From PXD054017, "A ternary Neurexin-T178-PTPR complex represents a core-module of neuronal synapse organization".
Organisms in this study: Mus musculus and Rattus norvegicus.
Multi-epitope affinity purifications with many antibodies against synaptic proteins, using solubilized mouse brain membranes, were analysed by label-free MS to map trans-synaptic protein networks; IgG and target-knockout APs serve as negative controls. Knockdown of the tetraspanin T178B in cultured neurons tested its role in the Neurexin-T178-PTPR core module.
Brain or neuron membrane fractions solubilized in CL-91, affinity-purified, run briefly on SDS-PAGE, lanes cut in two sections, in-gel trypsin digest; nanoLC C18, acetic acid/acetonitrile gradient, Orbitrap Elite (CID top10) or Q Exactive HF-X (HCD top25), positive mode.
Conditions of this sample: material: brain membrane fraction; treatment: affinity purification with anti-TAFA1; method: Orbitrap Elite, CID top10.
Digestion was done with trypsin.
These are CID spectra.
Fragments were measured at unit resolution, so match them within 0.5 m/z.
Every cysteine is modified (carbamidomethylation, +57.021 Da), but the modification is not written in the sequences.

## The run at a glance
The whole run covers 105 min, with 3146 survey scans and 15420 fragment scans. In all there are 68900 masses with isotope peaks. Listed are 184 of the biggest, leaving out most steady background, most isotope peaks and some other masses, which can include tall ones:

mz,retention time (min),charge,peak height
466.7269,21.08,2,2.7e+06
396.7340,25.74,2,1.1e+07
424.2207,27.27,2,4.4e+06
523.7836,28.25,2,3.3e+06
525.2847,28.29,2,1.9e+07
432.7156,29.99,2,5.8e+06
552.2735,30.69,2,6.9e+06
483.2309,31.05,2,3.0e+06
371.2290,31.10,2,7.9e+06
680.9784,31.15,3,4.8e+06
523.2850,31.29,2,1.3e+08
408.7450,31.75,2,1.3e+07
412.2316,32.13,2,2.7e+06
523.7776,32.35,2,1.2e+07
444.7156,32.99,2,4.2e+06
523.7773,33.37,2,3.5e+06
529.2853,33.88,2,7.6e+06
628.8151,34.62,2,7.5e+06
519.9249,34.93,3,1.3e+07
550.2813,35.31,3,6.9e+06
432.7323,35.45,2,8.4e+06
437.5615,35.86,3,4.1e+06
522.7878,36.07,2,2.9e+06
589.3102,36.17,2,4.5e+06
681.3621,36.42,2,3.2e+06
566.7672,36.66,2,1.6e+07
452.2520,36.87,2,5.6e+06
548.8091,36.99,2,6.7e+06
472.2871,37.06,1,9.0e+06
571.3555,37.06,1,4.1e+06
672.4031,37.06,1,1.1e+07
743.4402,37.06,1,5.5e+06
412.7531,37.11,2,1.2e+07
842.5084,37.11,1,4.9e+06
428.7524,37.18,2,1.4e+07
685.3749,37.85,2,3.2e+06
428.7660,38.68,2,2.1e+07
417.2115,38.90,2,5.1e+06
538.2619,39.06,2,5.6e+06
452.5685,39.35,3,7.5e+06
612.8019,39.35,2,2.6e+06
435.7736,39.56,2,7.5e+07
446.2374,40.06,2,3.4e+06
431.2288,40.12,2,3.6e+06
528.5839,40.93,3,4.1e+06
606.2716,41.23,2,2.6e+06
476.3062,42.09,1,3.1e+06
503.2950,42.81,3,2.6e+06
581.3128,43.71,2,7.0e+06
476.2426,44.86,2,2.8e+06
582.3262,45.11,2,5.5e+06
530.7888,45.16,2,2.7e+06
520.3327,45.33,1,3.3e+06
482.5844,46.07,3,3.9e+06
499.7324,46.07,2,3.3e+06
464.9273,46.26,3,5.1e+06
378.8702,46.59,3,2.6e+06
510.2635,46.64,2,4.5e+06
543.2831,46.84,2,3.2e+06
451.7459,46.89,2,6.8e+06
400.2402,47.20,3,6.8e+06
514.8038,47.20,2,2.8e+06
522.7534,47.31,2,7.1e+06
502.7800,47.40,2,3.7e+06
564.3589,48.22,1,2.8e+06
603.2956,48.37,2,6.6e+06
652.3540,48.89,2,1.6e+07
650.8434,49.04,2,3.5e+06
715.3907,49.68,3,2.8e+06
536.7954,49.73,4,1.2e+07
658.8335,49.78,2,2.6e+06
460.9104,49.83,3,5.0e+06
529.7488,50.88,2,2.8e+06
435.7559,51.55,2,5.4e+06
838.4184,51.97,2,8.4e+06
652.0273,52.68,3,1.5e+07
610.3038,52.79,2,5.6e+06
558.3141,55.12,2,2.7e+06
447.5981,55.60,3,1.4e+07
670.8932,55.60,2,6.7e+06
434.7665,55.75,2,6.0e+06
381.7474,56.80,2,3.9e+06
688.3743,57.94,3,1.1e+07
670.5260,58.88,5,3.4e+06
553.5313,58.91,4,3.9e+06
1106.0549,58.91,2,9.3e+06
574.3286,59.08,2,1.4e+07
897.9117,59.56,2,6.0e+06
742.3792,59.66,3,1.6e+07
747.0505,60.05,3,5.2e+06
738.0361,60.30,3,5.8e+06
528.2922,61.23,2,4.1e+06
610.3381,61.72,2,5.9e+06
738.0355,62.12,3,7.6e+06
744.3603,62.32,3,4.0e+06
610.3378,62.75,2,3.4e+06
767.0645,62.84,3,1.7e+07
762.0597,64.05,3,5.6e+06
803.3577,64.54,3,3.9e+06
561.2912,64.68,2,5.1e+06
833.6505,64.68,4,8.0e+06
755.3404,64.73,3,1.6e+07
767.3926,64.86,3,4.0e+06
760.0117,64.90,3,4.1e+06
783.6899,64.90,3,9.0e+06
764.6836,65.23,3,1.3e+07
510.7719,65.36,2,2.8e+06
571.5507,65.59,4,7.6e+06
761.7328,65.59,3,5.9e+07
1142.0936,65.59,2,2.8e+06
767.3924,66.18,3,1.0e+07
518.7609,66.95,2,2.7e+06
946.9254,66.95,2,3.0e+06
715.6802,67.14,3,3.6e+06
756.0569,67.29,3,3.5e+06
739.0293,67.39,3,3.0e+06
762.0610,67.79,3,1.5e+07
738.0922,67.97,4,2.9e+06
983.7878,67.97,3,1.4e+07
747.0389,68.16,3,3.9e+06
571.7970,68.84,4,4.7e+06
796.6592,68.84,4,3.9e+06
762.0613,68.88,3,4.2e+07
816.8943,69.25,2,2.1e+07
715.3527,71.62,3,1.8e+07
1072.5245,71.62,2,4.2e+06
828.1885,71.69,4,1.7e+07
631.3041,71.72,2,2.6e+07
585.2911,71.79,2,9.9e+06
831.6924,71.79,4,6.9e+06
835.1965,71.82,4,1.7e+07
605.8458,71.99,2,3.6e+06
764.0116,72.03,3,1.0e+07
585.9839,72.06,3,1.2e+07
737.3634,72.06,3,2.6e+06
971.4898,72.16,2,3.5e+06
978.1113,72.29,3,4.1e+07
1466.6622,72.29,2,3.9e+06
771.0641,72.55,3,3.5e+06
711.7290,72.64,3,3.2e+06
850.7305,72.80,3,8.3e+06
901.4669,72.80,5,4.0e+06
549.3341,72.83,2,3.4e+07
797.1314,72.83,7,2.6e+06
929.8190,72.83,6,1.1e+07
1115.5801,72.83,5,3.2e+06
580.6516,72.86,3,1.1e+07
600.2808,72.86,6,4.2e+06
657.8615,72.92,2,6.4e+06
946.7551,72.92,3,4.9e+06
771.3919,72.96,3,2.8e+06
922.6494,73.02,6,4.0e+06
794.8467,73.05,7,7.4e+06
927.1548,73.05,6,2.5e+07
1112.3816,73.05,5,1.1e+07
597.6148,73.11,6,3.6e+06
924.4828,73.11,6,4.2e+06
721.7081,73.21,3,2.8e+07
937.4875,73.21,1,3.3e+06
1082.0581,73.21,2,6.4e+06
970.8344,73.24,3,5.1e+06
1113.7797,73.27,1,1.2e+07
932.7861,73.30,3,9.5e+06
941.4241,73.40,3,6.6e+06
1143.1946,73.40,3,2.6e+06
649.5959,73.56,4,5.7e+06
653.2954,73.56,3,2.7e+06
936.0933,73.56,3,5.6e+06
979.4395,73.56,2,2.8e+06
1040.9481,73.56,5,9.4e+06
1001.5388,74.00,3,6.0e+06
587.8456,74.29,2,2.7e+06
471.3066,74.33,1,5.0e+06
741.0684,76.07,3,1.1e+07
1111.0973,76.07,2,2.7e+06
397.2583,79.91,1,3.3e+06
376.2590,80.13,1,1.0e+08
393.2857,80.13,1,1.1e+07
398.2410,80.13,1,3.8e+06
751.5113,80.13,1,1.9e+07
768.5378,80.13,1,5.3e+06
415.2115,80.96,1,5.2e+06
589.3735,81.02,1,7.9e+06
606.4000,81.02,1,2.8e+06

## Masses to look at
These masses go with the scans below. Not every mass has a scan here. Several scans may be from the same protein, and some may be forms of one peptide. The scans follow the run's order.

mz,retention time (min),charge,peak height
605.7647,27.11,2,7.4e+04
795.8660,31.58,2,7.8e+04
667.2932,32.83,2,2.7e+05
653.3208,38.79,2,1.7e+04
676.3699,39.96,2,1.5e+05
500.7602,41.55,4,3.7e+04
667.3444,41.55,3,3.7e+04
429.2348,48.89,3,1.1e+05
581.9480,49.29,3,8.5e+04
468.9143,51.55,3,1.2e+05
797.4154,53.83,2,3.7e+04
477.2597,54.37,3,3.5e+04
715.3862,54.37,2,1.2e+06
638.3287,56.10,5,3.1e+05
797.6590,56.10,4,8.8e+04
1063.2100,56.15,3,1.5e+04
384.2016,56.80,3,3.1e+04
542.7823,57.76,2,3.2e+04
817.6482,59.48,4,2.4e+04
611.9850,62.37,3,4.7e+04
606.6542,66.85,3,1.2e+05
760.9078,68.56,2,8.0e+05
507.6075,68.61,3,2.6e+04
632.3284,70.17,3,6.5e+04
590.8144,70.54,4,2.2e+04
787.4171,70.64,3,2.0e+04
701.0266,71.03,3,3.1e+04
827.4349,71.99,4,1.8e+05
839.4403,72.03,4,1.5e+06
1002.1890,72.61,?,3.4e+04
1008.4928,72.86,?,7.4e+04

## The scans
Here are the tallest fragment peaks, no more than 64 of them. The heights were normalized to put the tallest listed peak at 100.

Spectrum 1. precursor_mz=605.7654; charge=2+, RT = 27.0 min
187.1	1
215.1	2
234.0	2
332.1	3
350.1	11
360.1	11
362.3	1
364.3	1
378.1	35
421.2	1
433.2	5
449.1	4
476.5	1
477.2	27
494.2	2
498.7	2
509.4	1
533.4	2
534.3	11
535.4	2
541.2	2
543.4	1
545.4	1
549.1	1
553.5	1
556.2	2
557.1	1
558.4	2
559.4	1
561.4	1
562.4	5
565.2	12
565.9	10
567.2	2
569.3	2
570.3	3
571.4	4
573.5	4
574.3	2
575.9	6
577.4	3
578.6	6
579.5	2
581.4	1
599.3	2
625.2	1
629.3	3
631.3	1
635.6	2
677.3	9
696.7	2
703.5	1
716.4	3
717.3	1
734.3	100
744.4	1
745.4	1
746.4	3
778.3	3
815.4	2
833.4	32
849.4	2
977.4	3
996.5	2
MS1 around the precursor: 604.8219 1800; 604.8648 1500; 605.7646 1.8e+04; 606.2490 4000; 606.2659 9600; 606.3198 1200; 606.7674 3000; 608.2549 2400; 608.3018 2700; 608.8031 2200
Likeliest peptide: Q(+0.98)SDTEDGSSKR (prob. 85%)
Peaks accounted for:
332.1 → b3
433.2 → b4
477.2 → y4
534.3 → y5
535.4 → y5 iso1
562.4 → b5
677.3 → b6
716.4 → b7-H2O
734.3 → b7
778.3 → y7
977.4 → y9-NH3

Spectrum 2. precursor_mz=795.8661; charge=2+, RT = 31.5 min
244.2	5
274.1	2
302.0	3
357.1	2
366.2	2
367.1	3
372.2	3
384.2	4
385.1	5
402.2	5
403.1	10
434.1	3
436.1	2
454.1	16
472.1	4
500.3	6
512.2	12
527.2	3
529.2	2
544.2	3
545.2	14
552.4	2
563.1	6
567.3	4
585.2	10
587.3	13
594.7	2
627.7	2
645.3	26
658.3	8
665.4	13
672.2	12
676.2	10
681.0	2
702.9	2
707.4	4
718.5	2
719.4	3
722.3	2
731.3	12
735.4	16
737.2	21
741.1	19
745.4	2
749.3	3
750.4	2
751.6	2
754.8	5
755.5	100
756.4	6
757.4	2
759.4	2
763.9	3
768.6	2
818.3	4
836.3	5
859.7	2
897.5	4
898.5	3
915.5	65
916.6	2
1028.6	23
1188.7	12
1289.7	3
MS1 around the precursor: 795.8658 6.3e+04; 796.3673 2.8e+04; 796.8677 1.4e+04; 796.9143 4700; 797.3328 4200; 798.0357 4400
Likeliest peptide: (+42.01)-SGDTCLCPASGAKPK (prob. 99%)
Peaks accounted for:
244.2 → y2
274.1 → a3
302.0 → b3
372.2 → y3
385.1 → b4-H2O
403.1 → b4
500.3 → y5
545.2 → b5-H2O
563.1 → b5
587.3 → y6
645.3 → y12(2+)
665.4 → b13-H2O(2+)
676.2 → b6
702.9 → y13(2+)
731.3 → y14(2+)
755.5 → y8
756.4 → y8 iso1
818.3 → b7-H2O
836.3 → b7
897.5 → y9-H2O
915.5 → y9
916.6 → y9 iso1
1028.6 → y10
1188.7 → y11
1289.7 → y12

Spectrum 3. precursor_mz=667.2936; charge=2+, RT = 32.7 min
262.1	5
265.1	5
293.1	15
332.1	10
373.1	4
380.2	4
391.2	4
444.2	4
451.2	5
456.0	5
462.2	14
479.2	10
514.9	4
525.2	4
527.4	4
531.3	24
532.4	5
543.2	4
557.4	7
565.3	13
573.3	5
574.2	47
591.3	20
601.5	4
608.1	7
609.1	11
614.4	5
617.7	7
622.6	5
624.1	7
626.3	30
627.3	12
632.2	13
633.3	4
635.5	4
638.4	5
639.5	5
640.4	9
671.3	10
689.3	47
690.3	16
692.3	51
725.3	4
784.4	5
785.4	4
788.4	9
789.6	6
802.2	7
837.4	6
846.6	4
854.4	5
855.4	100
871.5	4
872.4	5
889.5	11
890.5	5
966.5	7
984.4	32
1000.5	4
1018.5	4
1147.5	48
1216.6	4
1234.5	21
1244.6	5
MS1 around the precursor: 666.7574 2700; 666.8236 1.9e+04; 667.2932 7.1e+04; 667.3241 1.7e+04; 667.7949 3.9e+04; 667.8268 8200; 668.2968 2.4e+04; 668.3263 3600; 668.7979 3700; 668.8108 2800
Likeliest peptide: VSYEYTEAEDK (prob. 99%)
Peaks accounted for:
262.1 → y2
332.1 → b3-H2O
373.1 → y3-H2O
391.2 → y3
444.2 → y4-H2O
451.2 → a4
462.2 → y4
479.2 → b4
565.3 → y9-H2O(2+)
573.3 → y5-H2O
574.2 → y9(2+) or y5-NH3
591.3 → y5
617.7 → y10(2+)
692.3 → y6
725.3 → b6-H2O
837.4 → y7-H2O
854.4 → b7-H2O
855.4 → y7
872.4 → b7
966.5 → y8-H2O
984.4 → y8
1147.5 → y9
1216.6 → y10-H2O
1234.5 → y10

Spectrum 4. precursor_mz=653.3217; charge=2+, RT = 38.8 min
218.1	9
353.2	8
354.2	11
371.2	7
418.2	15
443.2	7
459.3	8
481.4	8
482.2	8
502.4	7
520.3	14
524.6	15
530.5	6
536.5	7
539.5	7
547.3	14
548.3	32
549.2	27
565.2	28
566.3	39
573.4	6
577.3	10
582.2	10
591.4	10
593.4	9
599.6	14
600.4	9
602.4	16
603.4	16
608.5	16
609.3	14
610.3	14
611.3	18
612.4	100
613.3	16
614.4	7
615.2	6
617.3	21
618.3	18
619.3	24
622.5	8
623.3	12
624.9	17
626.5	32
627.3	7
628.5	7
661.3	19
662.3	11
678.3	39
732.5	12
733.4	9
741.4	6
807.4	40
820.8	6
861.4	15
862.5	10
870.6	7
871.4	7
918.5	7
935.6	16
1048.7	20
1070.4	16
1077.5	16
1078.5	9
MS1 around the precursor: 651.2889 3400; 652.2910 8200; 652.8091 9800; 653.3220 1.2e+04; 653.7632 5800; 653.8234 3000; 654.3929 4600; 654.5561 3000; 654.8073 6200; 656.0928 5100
Likeliest peptide: QEIQELM(+15.99)AEAK (prob. 99%)
Peaks accounted for:
218.1 → y2
353.2 → b3-H2O
354.2 → b3-NH3
371.2 → b3
418.2 → y4
459.3 → y8-H2O(2+)
482.2 → b4-NH3
547.3 → y5-H2O
548.3 → y5-NH3
565.2 → y5
611.3 → b5-NH3
661.3 → y6-NH3
678.3 → y6
741.4 → b6
807.4 → y7
871.4 → b7-NH3
918.5 → y8-NH3
935.6 → y8
1048.7 → y9
1070.4 → b9-H2O

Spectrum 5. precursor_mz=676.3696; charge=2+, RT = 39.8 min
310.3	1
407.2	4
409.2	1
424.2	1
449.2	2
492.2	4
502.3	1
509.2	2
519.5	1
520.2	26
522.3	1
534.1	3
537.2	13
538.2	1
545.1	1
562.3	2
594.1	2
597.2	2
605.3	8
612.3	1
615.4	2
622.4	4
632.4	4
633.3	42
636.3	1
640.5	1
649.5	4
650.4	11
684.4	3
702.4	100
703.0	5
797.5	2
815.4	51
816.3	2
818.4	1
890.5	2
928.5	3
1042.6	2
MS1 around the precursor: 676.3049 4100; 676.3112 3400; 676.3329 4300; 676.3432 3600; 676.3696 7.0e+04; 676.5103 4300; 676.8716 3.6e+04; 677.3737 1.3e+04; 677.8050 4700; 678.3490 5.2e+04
Likeliest peptide: unidentified

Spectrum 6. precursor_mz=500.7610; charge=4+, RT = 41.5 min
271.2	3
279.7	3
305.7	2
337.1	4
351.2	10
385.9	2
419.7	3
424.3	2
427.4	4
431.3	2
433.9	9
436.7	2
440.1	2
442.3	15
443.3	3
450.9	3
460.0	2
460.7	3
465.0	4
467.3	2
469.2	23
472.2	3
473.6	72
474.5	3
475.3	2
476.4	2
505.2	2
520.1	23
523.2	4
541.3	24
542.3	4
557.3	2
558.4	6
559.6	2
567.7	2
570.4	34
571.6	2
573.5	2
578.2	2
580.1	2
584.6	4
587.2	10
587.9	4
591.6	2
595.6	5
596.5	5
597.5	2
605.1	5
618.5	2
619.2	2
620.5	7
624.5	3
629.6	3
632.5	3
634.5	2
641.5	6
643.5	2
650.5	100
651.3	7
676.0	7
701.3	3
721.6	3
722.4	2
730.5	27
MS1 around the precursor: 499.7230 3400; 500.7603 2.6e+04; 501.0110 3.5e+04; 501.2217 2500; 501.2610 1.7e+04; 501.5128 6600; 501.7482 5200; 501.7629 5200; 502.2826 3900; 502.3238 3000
Likeliest peptide: KIAEVCCTSIVYATEKK (prob. 50%) or KLAEVCCTSIVYATEKK (prob. 50%)
The I/L forms fit the peaks equally well.
Fragments explained for the first candidate:
351.2 → b6(2+)
433.9 → y11(3+)
442.3 → b4
443.3 → b4 iso1
520.1 → y9(2+)
541.3 → b5
542.3 → b5 iso1
570.4 → y10(2+)
587.2 → y15(3+)
650.5 → y11(2+)
730.5 → y12(2+)

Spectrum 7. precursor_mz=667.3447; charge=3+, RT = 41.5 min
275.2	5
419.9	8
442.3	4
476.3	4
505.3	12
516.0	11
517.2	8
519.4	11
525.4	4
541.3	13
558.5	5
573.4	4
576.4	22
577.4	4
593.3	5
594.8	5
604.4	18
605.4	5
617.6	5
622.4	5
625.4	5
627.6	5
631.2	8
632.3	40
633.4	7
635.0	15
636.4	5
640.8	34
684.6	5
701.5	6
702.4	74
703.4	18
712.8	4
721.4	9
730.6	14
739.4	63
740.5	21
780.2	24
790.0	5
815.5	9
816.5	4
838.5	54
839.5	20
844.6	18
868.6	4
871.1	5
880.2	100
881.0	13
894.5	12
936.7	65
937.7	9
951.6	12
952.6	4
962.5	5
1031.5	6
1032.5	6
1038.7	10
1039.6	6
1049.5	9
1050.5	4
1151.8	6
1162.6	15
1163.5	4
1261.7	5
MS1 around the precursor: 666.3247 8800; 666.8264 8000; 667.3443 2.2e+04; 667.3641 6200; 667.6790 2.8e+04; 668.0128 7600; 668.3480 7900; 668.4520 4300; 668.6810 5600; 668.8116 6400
Likeliest peptide: KIAEVCCTSIVYATEKK (prob. 50%) or KLAEVCCTSIVYATEKK (prob. 50%)
The I/L forms fit the peaks equally well.
Fragments explained for the first candidate:
275.2 → y2
419.9 → y7(2+)
442.3 → b4
476.3 → y8(2+)
505.3 → y4
525.4 → b9(2+)
541.3 → b5
576.4 → y5
577.4 → y5 iso1
622.4 → b11-H2O(2+)
631.2 → b11(2+)
701.5 → b6
712.8 → b12(2+)
721.4 → y6-H2O or y12-H2O(2+)
730.6 → y12(2+)
739.4 → y6
740.5 → y6 iso1
780.2 → y13(2+)
790.0 → b14-H2O(2+)
838.5 → y7
839.5 → y7 iso1
844.6 → y14(2+)
871.1 → y15-H2O(2+)
880.2 → y15(2+)
936.7 → y16(2+)
951.6 → y8
952.6 → y8 iso1
962.5 → b8
1031.5 → b9-H2O
1038.7 → y9
1039.6 → y9 iso1
1049.5 → b9
1050.5 → b9 iso1
1162.6 → b10
1163.5 → b10 iso1
1261.7 → b11

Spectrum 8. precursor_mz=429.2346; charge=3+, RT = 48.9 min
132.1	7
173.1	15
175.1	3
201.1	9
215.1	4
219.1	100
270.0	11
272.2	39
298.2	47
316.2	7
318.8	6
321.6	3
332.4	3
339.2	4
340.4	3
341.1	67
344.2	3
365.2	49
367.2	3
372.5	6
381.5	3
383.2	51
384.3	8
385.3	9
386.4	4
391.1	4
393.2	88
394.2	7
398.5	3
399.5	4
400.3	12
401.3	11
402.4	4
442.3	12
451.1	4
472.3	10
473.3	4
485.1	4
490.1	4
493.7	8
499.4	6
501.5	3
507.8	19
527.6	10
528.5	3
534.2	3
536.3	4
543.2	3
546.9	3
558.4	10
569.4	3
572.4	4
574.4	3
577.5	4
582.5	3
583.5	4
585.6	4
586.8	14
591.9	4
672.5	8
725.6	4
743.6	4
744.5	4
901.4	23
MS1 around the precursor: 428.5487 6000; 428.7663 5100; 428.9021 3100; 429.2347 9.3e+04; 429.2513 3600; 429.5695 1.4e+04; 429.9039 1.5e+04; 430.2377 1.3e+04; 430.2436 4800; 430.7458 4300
Likeliest peptide: ITQYLD(-18.01)AGGIPR (prob. 35%)
Peaks accounted for:
175.1 → y1
215.1 → b2
272.2 → y2
367.2 → y3-H2O
385.3 → y3
442.3 → y4
472.3 → y9(2+)
507.8 → b10(2+)
527.6 → y10-H2O(2+) or y10-NH3(2+)
536.3 → y10(2+)
586.8 → y11(2+)
901.4 → b9

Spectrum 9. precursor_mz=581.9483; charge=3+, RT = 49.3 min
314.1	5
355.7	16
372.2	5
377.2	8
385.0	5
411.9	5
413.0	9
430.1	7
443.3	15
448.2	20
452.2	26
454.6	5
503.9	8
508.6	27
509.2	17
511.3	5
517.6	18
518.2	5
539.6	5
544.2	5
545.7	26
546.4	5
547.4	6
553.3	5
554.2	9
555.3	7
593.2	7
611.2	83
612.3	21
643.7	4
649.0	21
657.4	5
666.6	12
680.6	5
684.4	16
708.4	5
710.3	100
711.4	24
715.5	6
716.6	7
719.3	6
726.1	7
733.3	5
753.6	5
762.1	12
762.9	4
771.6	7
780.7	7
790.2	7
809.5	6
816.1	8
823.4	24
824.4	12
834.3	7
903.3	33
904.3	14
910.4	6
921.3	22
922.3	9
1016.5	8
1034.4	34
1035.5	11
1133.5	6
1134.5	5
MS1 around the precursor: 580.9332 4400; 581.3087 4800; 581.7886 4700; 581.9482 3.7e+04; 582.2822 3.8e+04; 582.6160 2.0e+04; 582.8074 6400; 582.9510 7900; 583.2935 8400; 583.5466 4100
Likeliest peptide: IAEVCCTSIVYATEK (prob. 50%) or LAEVCCTSIVYATEK (prob. 50%)
The I/L forms fit the peaks equally well.
Fragments explained for the first candidate:
314.1 → b3
355.7 → y6(2+)
377.2 → y3
430.1 → y4-H2O
448.2 → y4
452.2 → b8-H2O(2+)
508.6 → b9-H2O(2+)
517.6 → b9(2+)
593.2 → y5-H2O
611.2 → y5
612.3 → y5 iso1
649.0 → b11(2+)
666.6 → y11(2+)
684.4 → b12(2+)
710.3 → y6
711.4 → y6 iso1
733.3 → b6
816.1 → y14(2+)
823.4 → y7
824.4 → y7 iso1
834.3 → b7
903.3 → b8-H2O
904.3 → b8-H2O iso1
910.4 → y8
921.3 → b8
922.3 → b8 iso1
1034.4 → b9
1035.5 → b9 iso1
1133.5 → b10
1134.5 → b10 iso1

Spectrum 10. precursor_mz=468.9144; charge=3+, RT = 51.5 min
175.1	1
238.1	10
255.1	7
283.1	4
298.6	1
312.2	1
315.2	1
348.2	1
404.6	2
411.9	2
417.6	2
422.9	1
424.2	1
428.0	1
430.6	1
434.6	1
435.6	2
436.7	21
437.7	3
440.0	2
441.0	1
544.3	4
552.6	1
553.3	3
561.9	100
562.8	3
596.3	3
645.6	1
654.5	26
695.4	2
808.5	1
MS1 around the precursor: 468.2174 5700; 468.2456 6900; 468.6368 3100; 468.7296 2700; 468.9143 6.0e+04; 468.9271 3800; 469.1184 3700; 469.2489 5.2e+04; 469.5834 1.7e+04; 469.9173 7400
Likeliest peptide: D(-18.01)GKWQIVHFHR (prob. 90%)
Peaks accounted for:
255.1 → a3
283.1 → b3
404.6 → y6(2+)
417.6 → y9(3+)
436.7 → y10(3+)
561.9 → y8(2+)
596.3 → y4
654.5 → y10(2+)
695.4 → y5

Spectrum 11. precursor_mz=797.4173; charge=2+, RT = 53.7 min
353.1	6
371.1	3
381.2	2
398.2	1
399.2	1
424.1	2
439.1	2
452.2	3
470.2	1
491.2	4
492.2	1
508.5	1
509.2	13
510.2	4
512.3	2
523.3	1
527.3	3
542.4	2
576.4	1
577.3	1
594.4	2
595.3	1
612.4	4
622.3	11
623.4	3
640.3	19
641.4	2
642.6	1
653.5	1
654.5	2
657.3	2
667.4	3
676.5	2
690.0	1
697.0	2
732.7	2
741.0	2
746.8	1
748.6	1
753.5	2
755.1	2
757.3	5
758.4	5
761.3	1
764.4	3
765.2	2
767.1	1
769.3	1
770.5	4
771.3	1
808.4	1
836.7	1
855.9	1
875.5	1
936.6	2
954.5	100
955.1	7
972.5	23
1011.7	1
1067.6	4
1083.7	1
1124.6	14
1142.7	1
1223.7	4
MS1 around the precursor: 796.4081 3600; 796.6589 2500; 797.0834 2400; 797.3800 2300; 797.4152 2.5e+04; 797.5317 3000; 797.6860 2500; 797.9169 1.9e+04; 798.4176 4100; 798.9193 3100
Likeliest peptide: ELQVGIPVTDE(-18.01)AGQR (prob. 60%) or ELQVGIPVTD(-18.01)EAGQR (prob. 15%) or ELQVGIPVT(-18.01)DEAGQR (prob. 5%)
The site of the modification is ambiguous.
Fragments explained for the first candidate:
353.1 → b3-H2O
452.2 → b4-H2O
509.2 → b5-H2O
527.3 → b5
622.3 → b6-H2O
640.3 → b6
641.4 → b6 iso1
657.3 → y6
667.4 → y13-H2O(2+)
758.4 → y7
954.5 → y9
1067.6 → y10
1124.6 → y11
1223.7 → y12

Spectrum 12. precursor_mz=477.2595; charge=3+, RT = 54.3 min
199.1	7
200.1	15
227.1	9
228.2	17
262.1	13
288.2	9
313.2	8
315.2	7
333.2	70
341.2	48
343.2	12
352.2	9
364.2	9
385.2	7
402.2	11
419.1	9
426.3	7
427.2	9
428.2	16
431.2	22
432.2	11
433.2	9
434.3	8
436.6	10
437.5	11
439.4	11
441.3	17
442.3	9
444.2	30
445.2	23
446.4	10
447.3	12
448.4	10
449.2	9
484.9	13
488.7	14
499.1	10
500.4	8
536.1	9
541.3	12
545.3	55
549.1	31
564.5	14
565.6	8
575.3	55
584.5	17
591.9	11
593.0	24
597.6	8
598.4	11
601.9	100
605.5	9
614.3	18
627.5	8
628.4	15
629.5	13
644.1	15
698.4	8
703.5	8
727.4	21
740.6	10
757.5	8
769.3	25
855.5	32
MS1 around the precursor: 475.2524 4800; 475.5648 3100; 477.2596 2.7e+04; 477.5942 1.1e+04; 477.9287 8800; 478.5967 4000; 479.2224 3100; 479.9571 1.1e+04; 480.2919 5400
Likeliest peptide: NLLLSGEQLEASR (prob. 99%)
Peaks accounted for:
200.1 → a2
228.2 → b2
262.1 → y2
288.2 → y5(2+)
313.2 → a3
315.2 → y3-H2O
333.2 → y3
341.2 → b3
352.2 → y6(2+)
364.2 → b7(2+)
426.3 → a4
428.2 → b8(2+)
444.2 → y4-H2O
484.9 → b9(2+)
488.7 → y9(2+)
541.3 → b5
545.3 → y10(2+)
549.1 → b10(2+)
575.3 → y5
598.4 → b6
601.9 → y11(2+)
628.4 → b12(2+)
727.4 → b7
855.5 → b8

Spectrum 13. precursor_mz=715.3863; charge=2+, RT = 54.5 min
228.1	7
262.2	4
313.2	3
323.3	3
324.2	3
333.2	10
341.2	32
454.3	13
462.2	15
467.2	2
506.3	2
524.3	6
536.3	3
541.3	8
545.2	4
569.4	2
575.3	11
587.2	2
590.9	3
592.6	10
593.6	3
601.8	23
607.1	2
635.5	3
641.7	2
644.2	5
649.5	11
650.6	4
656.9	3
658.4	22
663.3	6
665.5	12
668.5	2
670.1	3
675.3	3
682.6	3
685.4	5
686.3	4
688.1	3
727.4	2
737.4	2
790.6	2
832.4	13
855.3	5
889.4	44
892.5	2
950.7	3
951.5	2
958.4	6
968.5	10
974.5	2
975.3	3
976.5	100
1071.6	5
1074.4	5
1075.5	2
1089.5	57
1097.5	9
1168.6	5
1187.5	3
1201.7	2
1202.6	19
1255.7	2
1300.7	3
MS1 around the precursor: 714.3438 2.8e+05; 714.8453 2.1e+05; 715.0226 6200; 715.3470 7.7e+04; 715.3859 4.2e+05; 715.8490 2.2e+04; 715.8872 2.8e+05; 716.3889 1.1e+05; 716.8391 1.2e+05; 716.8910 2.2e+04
Same neutral mass as scan 12, in a different charge state and at about the same time. Shared peaks include that scan's b5, b7, b8, y2, y3, y5, y10(2+) and y11(2+).
Likeliest peptide: NLLLSGEQLEASR (prob. 99%)
Peaks accounted for:
228.1 → b2
262.2 → y2
313.2 → a3
323.3 → b3-H2O
333.2 → y3
341.2 → b3
454.3 → b4
462.2 → y4
524.3 → b5-NH3
541.3 → b5
545.2 → y10(2+)
575.3 → y5
601.8 → y11(2+)
649.5 → y12-H2O(2+)
658.4 → y12(2+)
685.4 → y6-H2O
727.4 → b7
832.4 → y7
855.3 → b8
889.4 → y8
958.4 → y9-H2O
968.5 → b9
976.5 → y9
1071.6 → y10-H2O
1089.5 → y10
1097.5 → b10
1168.6 → b11
1202.6 → y11
1255.7 → b12

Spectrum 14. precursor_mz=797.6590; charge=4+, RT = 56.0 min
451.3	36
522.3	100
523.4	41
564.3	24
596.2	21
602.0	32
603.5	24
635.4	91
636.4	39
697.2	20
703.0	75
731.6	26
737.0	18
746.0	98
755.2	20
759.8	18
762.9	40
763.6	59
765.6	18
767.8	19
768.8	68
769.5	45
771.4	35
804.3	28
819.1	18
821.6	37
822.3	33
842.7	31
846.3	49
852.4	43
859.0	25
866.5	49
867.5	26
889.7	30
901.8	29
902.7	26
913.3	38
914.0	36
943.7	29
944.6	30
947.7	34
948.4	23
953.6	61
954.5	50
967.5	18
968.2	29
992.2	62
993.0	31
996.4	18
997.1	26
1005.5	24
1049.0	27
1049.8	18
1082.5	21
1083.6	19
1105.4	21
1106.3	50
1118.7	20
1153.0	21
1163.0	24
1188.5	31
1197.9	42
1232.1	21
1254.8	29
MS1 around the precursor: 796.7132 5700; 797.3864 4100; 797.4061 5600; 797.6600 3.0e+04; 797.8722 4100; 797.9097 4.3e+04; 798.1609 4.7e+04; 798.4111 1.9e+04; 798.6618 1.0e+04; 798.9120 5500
Likeliest peptide: NSKPVHTTILNPHIHLMGDESACIAYIR (prob. 99%)
Peaks accounted for:
451.3 → y3
522.3 → y4
523.4 → y4 iso1
564.3 → b15(3+)
602.0 → b16(3+)
603.5 → b11(2+)
635.4 → y5
636.4 → y5 iso1
703.0 → b19(3+)
746.0 → b20(3+)
842.7 → y22(3+)
866.5 → y7
867.5 → y7 iso1
889.7 → b24(3+)
913.3 → b25(3+)
943.7 → y16(2+)
953.6 → y8
967.5 → b17(2+) or b26(3+)
992.2 → y17(2+)
996.4 → b18(2+) or y26(3+)
1005.5 → b27(3+)
1049.0 → y18(2+)
1082.5 → y9

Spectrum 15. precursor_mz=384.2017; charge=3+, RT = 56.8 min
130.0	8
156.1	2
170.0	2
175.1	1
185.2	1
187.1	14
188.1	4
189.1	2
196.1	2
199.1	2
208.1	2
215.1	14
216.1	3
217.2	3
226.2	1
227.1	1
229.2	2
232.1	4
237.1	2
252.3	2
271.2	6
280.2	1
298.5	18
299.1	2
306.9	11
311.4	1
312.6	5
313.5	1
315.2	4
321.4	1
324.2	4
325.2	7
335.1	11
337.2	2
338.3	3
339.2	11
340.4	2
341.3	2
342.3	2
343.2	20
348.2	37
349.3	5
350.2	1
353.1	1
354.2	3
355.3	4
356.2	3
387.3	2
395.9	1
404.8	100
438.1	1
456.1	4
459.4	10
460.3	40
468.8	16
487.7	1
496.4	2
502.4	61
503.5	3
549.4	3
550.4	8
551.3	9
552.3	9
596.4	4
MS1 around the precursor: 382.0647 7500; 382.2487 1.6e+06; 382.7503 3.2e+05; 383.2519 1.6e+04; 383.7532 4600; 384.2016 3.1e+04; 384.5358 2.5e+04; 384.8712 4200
Likeliest peptide: (+27.99)-WQIVHFHR (prob. 90%)
Peaks accounted for:
187.1 → a1
215.1 → b1
298.5 → y4(2+)
315.2 → a2
325.2 → b2-H2O
343.2 → b2
348.2 → y5(2+)
404.8 → y6(2+)
459.4 → y3
468.8 → y7(2+)
596.4 → y4

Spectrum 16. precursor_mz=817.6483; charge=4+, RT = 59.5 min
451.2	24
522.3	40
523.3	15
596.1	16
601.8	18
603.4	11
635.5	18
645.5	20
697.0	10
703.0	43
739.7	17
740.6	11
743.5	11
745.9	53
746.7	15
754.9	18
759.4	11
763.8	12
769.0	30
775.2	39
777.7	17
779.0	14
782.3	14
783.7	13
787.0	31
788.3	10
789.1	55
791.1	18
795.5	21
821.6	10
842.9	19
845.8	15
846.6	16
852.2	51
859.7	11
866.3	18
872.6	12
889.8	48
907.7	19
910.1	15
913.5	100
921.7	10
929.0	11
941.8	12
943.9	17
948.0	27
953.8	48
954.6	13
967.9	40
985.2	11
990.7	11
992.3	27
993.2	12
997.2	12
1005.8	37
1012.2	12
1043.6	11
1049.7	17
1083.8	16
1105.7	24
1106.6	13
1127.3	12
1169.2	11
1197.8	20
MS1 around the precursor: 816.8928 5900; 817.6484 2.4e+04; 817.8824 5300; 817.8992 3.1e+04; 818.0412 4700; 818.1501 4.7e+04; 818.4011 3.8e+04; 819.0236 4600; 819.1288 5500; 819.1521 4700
Against scan 14, this peptide measures about 79.96 Da heavier. Shared peaks include scan 14's y3, y4, y5, y16(2+) and y17(2+).
Likeliest peptide: NS(+79.97)KPVHTTILNPHIHLMGDESACIAYIR (prob. 55%) or NSKPVHT(+79.97)TILNPHIHLMGDESACIAYIR (prob. 15%) or NSKPVHTT(+79.97)ILNPHIHLMGDESACIAYIR (prob. 15%) or NSKPVHTTILNPHIHLMGDES(+79.97)ACIAYIR (prob. 5%)
The site of the modification is ambiguous.
Fragments explained for the first candidate:
451.2 → y3
522.3 → y4
523.3 → y4 iso1
635.5 → y5
743.5 → b6
769.0 → b21-H3PO4(3+)
775.2 → y20(3+)
795.5 → y6
943.9 → y16(2+)
953.8 → y8 or y25(3+)
992.3 → y17(2+)
1105.7 → y19(2+)
1197.8 → y10

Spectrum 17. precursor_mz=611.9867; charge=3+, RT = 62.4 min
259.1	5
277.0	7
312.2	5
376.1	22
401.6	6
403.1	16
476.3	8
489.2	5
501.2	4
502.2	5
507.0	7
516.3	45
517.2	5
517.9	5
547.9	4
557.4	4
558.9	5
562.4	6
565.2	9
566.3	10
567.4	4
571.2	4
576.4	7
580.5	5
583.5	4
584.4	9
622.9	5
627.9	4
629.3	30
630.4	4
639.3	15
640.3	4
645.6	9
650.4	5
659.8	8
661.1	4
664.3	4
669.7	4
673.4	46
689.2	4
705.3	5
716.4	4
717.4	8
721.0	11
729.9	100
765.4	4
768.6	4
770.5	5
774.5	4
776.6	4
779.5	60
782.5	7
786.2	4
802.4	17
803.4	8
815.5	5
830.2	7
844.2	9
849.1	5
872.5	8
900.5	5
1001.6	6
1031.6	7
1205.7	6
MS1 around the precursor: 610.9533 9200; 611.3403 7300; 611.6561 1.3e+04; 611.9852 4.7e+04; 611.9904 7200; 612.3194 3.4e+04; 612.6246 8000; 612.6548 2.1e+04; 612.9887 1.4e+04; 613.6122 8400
Likeliest peptide: M(+15.99)EVLTDKEGWILIDR (prob. 99%)
Peaks accounted for:
277.0 → b2
376.1 → b3
403.1 → y3
489.2 → b4
516.3 → y4
517.2 → y4 iso1
565.2 → y9(2+)
622.9 → y10(2+)
629.3 → y5
630.4 → y5 iso1
659.8 → b11(2+)
673.4 → y11(2+)
705.3 → b6
716.4 → b12(2+)
721.0 → y12-H2O(2+)
729.9 → y12(2+)
779.5 → y13(2+)
815.5 → y6
844.2 → y14(2+)
872.5 → y7

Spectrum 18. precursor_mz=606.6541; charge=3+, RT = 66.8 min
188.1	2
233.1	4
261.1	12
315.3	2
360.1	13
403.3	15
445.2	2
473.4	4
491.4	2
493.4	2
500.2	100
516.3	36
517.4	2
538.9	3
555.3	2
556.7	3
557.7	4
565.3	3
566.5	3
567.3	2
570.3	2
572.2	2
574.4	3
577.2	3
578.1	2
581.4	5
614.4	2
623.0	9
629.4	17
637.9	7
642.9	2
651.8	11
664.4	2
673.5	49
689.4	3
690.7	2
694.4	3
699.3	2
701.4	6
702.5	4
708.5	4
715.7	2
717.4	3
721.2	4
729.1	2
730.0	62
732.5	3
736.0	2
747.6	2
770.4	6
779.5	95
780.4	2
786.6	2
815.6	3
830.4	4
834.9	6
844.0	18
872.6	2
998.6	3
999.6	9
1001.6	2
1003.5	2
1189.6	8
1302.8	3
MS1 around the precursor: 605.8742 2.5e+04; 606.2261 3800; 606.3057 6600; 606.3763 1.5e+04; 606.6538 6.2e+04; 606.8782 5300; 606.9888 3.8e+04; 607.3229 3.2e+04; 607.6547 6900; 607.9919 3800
Relative to scan 17, the neutral mass is about 16.00 Da lighter. Shared peaks include that scan's y6, y7, y9(2+), y10(2+), y11(2+), y12(2+), y13(2+) and y14(2+). Moved by the same mass, divided by the ion's charge: that scan's b2 to 261.1, b3 to 360.1, b4 to 473.4, b6 to 689.4, b11(2+) to 651.8.
Likeliest peptide: MEVLTDKEGWILIDR (prob. 99%)
Peaks accounted for:
233.1 → a2
261.1 → b2
360.1 → b3
403.3 → y3
473.4 → b4
516.3 → y4
517.4 → y4 iso1
565.3 → y9(2+)
574.4 → b5
623.0 → y10(2+)
629.4 → y5
651.8 → b11(2+)
673.5 → y11(2+)
689.4 → b6
708.5 → b12(2+)
730.0 → y12(2+)
770.4 → y13-H2O(2+)
779.5 → y13(2+)
815.6 → y6
834.9 → y14-H2O(2+)
844.0 → y14(2+)
872.6 → y7
1001.6 → y8
1003.5 → b9
1189.6 → b10
1302.8 → b11

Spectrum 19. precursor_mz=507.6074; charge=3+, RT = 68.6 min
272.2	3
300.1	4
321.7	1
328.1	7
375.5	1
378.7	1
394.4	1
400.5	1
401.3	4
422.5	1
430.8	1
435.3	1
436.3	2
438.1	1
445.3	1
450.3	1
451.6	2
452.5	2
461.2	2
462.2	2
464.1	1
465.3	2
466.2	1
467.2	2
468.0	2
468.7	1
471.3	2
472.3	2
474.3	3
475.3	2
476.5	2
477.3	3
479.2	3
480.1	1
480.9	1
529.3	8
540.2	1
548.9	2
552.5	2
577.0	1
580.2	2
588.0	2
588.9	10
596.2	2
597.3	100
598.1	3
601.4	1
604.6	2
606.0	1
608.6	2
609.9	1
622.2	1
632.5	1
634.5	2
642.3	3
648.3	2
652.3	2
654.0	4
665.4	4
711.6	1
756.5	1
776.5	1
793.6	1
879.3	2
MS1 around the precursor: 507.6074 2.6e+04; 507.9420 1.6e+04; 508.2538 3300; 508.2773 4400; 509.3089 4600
Likeliest peptide: (+42.01)-GDLPLNINIQEPR (prob. 99%)
Peaks accounted for:
272.2 → y2
300.1 → a3
328.1 → b3
401.3 → y3
529.3 → y4
597.3 → y10(2+)
642.3 → y5
652.3 → b6
654.0 → y11(2+)

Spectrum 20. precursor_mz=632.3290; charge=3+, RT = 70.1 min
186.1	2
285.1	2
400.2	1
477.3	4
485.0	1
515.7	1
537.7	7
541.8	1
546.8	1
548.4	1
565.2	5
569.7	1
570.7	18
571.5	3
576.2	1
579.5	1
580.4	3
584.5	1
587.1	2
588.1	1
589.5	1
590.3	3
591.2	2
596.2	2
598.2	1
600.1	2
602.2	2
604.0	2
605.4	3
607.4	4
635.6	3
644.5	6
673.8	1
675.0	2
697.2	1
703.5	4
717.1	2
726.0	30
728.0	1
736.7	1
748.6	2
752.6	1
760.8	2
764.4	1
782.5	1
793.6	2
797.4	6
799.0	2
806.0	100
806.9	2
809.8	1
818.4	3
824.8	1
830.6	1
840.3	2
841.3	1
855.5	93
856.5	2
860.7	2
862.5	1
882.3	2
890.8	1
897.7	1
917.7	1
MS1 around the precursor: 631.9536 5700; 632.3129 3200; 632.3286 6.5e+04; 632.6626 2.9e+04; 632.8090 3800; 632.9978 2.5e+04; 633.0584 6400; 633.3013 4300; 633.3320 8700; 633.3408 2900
Likeliest peptide: GQVCYQELVDLISSKR (prob. 99%)
Peaks accounted for:
285.1 → b3
477.3 → y4
537.7 → y13(3+)
570.7 → y14(3+)
580.4 → y10(2+)
703.5 → y6
726.0 → y12(2+)
806.0 → y13(2+)
818.4 → y7
855.5 → y14(2+)

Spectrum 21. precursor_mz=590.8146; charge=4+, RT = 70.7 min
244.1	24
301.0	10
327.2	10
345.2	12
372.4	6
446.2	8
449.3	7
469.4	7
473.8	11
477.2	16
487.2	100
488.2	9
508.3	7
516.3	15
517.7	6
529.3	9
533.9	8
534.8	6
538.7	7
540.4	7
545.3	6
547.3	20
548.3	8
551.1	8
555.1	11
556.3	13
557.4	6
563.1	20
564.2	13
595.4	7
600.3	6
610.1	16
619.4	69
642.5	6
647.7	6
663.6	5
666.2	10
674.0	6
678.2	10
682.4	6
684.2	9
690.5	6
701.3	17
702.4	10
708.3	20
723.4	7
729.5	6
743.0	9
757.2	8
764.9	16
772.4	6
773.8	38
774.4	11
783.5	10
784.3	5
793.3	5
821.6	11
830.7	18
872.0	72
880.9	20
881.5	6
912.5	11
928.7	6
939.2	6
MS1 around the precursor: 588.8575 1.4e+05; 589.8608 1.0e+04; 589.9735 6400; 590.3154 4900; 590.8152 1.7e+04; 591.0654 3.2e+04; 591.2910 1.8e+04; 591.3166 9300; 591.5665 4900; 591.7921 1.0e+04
Likeliest peptide: HFGTILNYLRDDTITLPQSR (prob. 99%)
Peaks accounted for:
244.1 → y2-H2O or y4(2+)
473.8 → b8(2+)
487.2 → y4
488.2 → y4 iso1
556.3 → b5
557.4 → b5 iso1
600.3 → y5
666.2 → b11(2+)
701.3 → y6
702.4 → y6 iso1
708.3 → y12(2+)
764.9 → b13-H2O(2+)
773.8 → b13(2+)
783.5 → b7
784.3 → b7 iso1
821.6 → b14-H2O(2+)
830.7 → b14(2+)
872.0 → b15-H2O(2+)
880.9 → b15(2+)

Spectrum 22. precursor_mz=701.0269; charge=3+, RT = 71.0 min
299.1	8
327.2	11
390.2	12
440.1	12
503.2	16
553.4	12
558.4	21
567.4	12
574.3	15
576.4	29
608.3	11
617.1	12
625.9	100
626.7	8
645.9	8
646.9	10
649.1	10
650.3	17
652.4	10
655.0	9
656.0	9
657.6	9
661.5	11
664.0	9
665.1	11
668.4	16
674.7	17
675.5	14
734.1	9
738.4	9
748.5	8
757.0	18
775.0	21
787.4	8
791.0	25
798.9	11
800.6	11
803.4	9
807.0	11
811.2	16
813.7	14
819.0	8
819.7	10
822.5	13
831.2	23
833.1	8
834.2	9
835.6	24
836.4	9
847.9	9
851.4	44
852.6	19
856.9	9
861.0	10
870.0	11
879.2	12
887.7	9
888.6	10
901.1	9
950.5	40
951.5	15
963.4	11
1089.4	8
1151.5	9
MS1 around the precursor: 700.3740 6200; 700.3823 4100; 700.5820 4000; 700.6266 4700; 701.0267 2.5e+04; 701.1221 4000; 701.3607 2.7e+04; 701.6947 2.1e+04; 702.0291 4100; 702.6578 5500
Likeliest peptide: YYLIQGLVSTCQTALQDK (prob. 99%)
Peaks accounted for:
299.1 → a2
327.2 → b2
390.2 → y3
440.1 → b3
503.2 → y4
553.4 → b4
574.3 → y5
576.4 → y10(2+)
625.9 → y11(2+)
738.4 → b6
775.0 → y14(2+)
791.0 → b14-H2O(2+)
803.4 → y7
851.4 → b7
852.6 → b7 iso1
950.5 → b8
951.5 → b8 iso1
963.4 → y8
1151.5 → y10

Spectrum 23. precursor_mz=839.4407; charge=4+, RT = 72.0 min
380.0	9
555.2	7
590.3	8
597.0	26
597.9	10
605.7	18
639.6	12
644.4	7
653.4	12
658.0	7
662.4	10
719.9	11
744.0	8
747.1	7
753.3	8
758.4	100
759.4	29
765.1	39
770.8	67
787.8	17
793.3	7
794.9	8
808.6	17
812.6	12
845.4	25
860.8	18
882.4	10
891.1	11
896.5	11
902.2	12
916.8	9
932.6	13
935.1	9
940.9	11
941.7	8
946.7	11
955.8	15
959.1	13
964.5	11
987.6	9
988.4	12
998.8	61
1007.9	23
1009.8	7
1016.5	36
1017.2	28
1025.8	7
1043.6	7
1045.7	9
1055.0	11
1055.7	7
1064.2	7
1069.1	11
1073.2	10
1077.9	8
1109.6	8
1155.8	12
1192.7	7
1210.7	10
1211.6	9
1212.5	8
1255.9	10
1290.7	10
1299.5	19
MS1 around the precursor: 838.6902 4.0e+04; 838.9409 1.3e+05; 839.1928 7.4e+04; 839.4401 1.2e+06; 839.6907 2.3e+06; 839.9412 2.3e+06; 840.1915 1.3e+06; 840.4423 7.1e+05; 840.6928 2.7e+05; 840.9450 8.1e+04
Likeliest peptide: no reliable match

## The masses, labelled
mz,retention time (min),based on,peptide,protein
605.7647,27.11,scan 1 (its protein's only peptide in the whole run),Q(+0.98)SDTEDGSSKR,Ppp1r12a (rests on one peptide)
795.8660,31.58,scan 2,(+42.01)-SGDTCLCPASGAKPK,Tnfaip1
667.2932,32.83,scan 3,VSYEYTEAEDK,Kcnmb4
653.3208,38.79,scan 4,QEIQELM(+15.99)AEAK,Tnfaip1
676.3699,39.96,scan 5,unknown,-
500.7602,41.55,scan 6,KIAEVCCTSIVYATEKK (I or L uncertain),Tnfaip1 (or a close relative)
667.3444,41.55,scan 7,KIAEVCCTSIVYATEKK (I or L uncertain),Tnfaip1 (or a close relative)
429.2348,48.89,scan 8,ITQYLD(-18.01)AGGIPR (only a guess),"Camk2a, if the peptide is right"
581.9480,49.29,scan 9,IAEVCCTSIVYATEK (I or L uncertain),Tnfaip1 (or a close relative)
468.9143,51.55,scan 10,D(-18.01)GKWQIVHFHR,Camk2a
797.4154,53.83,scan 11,ELQVGIPVTDE(-18.01)AGQR (site uncertain),Sfxn3
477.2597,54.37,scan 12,NLLLSGEQLEASR,Sfxn3
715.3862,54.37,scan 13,NLLLSGEQLEASR,Sfxn3
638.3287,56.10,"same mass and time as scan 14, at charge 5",NSKPVHTTILNPHIHLMGDESACIAYIR,Camk2a
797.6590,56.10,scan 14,NSKPVHTTILNPHIHLMGDESACIAYIR,Camk2a
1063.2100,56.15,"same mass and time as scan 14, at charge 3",NSKPVHTTILNPHIHLMGDESACIAYIR,Camk2a
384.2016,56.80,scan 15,(+27.99)-WQIVHFHR,Camk2a
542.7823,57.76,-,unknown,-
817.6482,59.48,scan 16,NS(+79.97)KPVHTTILNPHIHLMGDESACIAYIR (site uncertain),Camk2a
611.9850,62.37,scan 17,M(+15.99)EVLTDKEGWILIDR,Tnfaip1
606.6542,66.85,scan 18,MEVLTDKEGWILIDR,Tnfaip1
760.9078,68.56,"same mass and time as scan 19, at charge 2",(+42.01)-GDLPLNINIQEPR,Sfxn3
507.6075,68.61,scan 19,(+42.01)-GDLPLNINIQEPR,Sfxn3
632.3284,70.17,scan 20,GQVCYQELVDLISSKR,Rhbdl1
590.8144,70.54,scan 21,HFGTILNYLRDDTITLPQSR,Tnfaip1
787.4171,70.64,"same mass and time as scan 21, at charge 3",HFGTILNYLRDDTITLPQSR,Tnfaip1
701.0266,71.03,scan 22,YYLIQGLVSTCQTALQDK,Tnfaip1
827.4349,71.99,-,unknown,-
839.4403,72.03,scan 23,unknown,-
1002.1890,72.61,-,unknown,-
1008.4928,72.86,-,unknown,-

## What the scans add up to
- Scans 2, 4, 6, 7, 9, 17, 18, 21 and 22: 7 peptides of BTB/POZ domain-containing adapter for CUL3-mediated RhoA degradation protein 2 (Tnfaip1, O70479). These scans cover residues 2-16, 61-75, 79-127 and 219-235 of its 316 residues. 2 of the peptides could also come from a close relative.
- Scans 10, 14, 15 and 16: 3 peptides of Calcium/calmodulin-dependent protein kinase type II subunit alpha (Camk2a, P11798). These scans cover residues 406-433 and 459-469 of its 478 residues. Scan 8 may belong here too.
- Scans 11, 12, 13 and 19: 3 peptides of Sideroflexin-3 (Sfxn3, Q91V61). These scans cover residues 2-14, 35-47 and 199-213 of its 321 residues.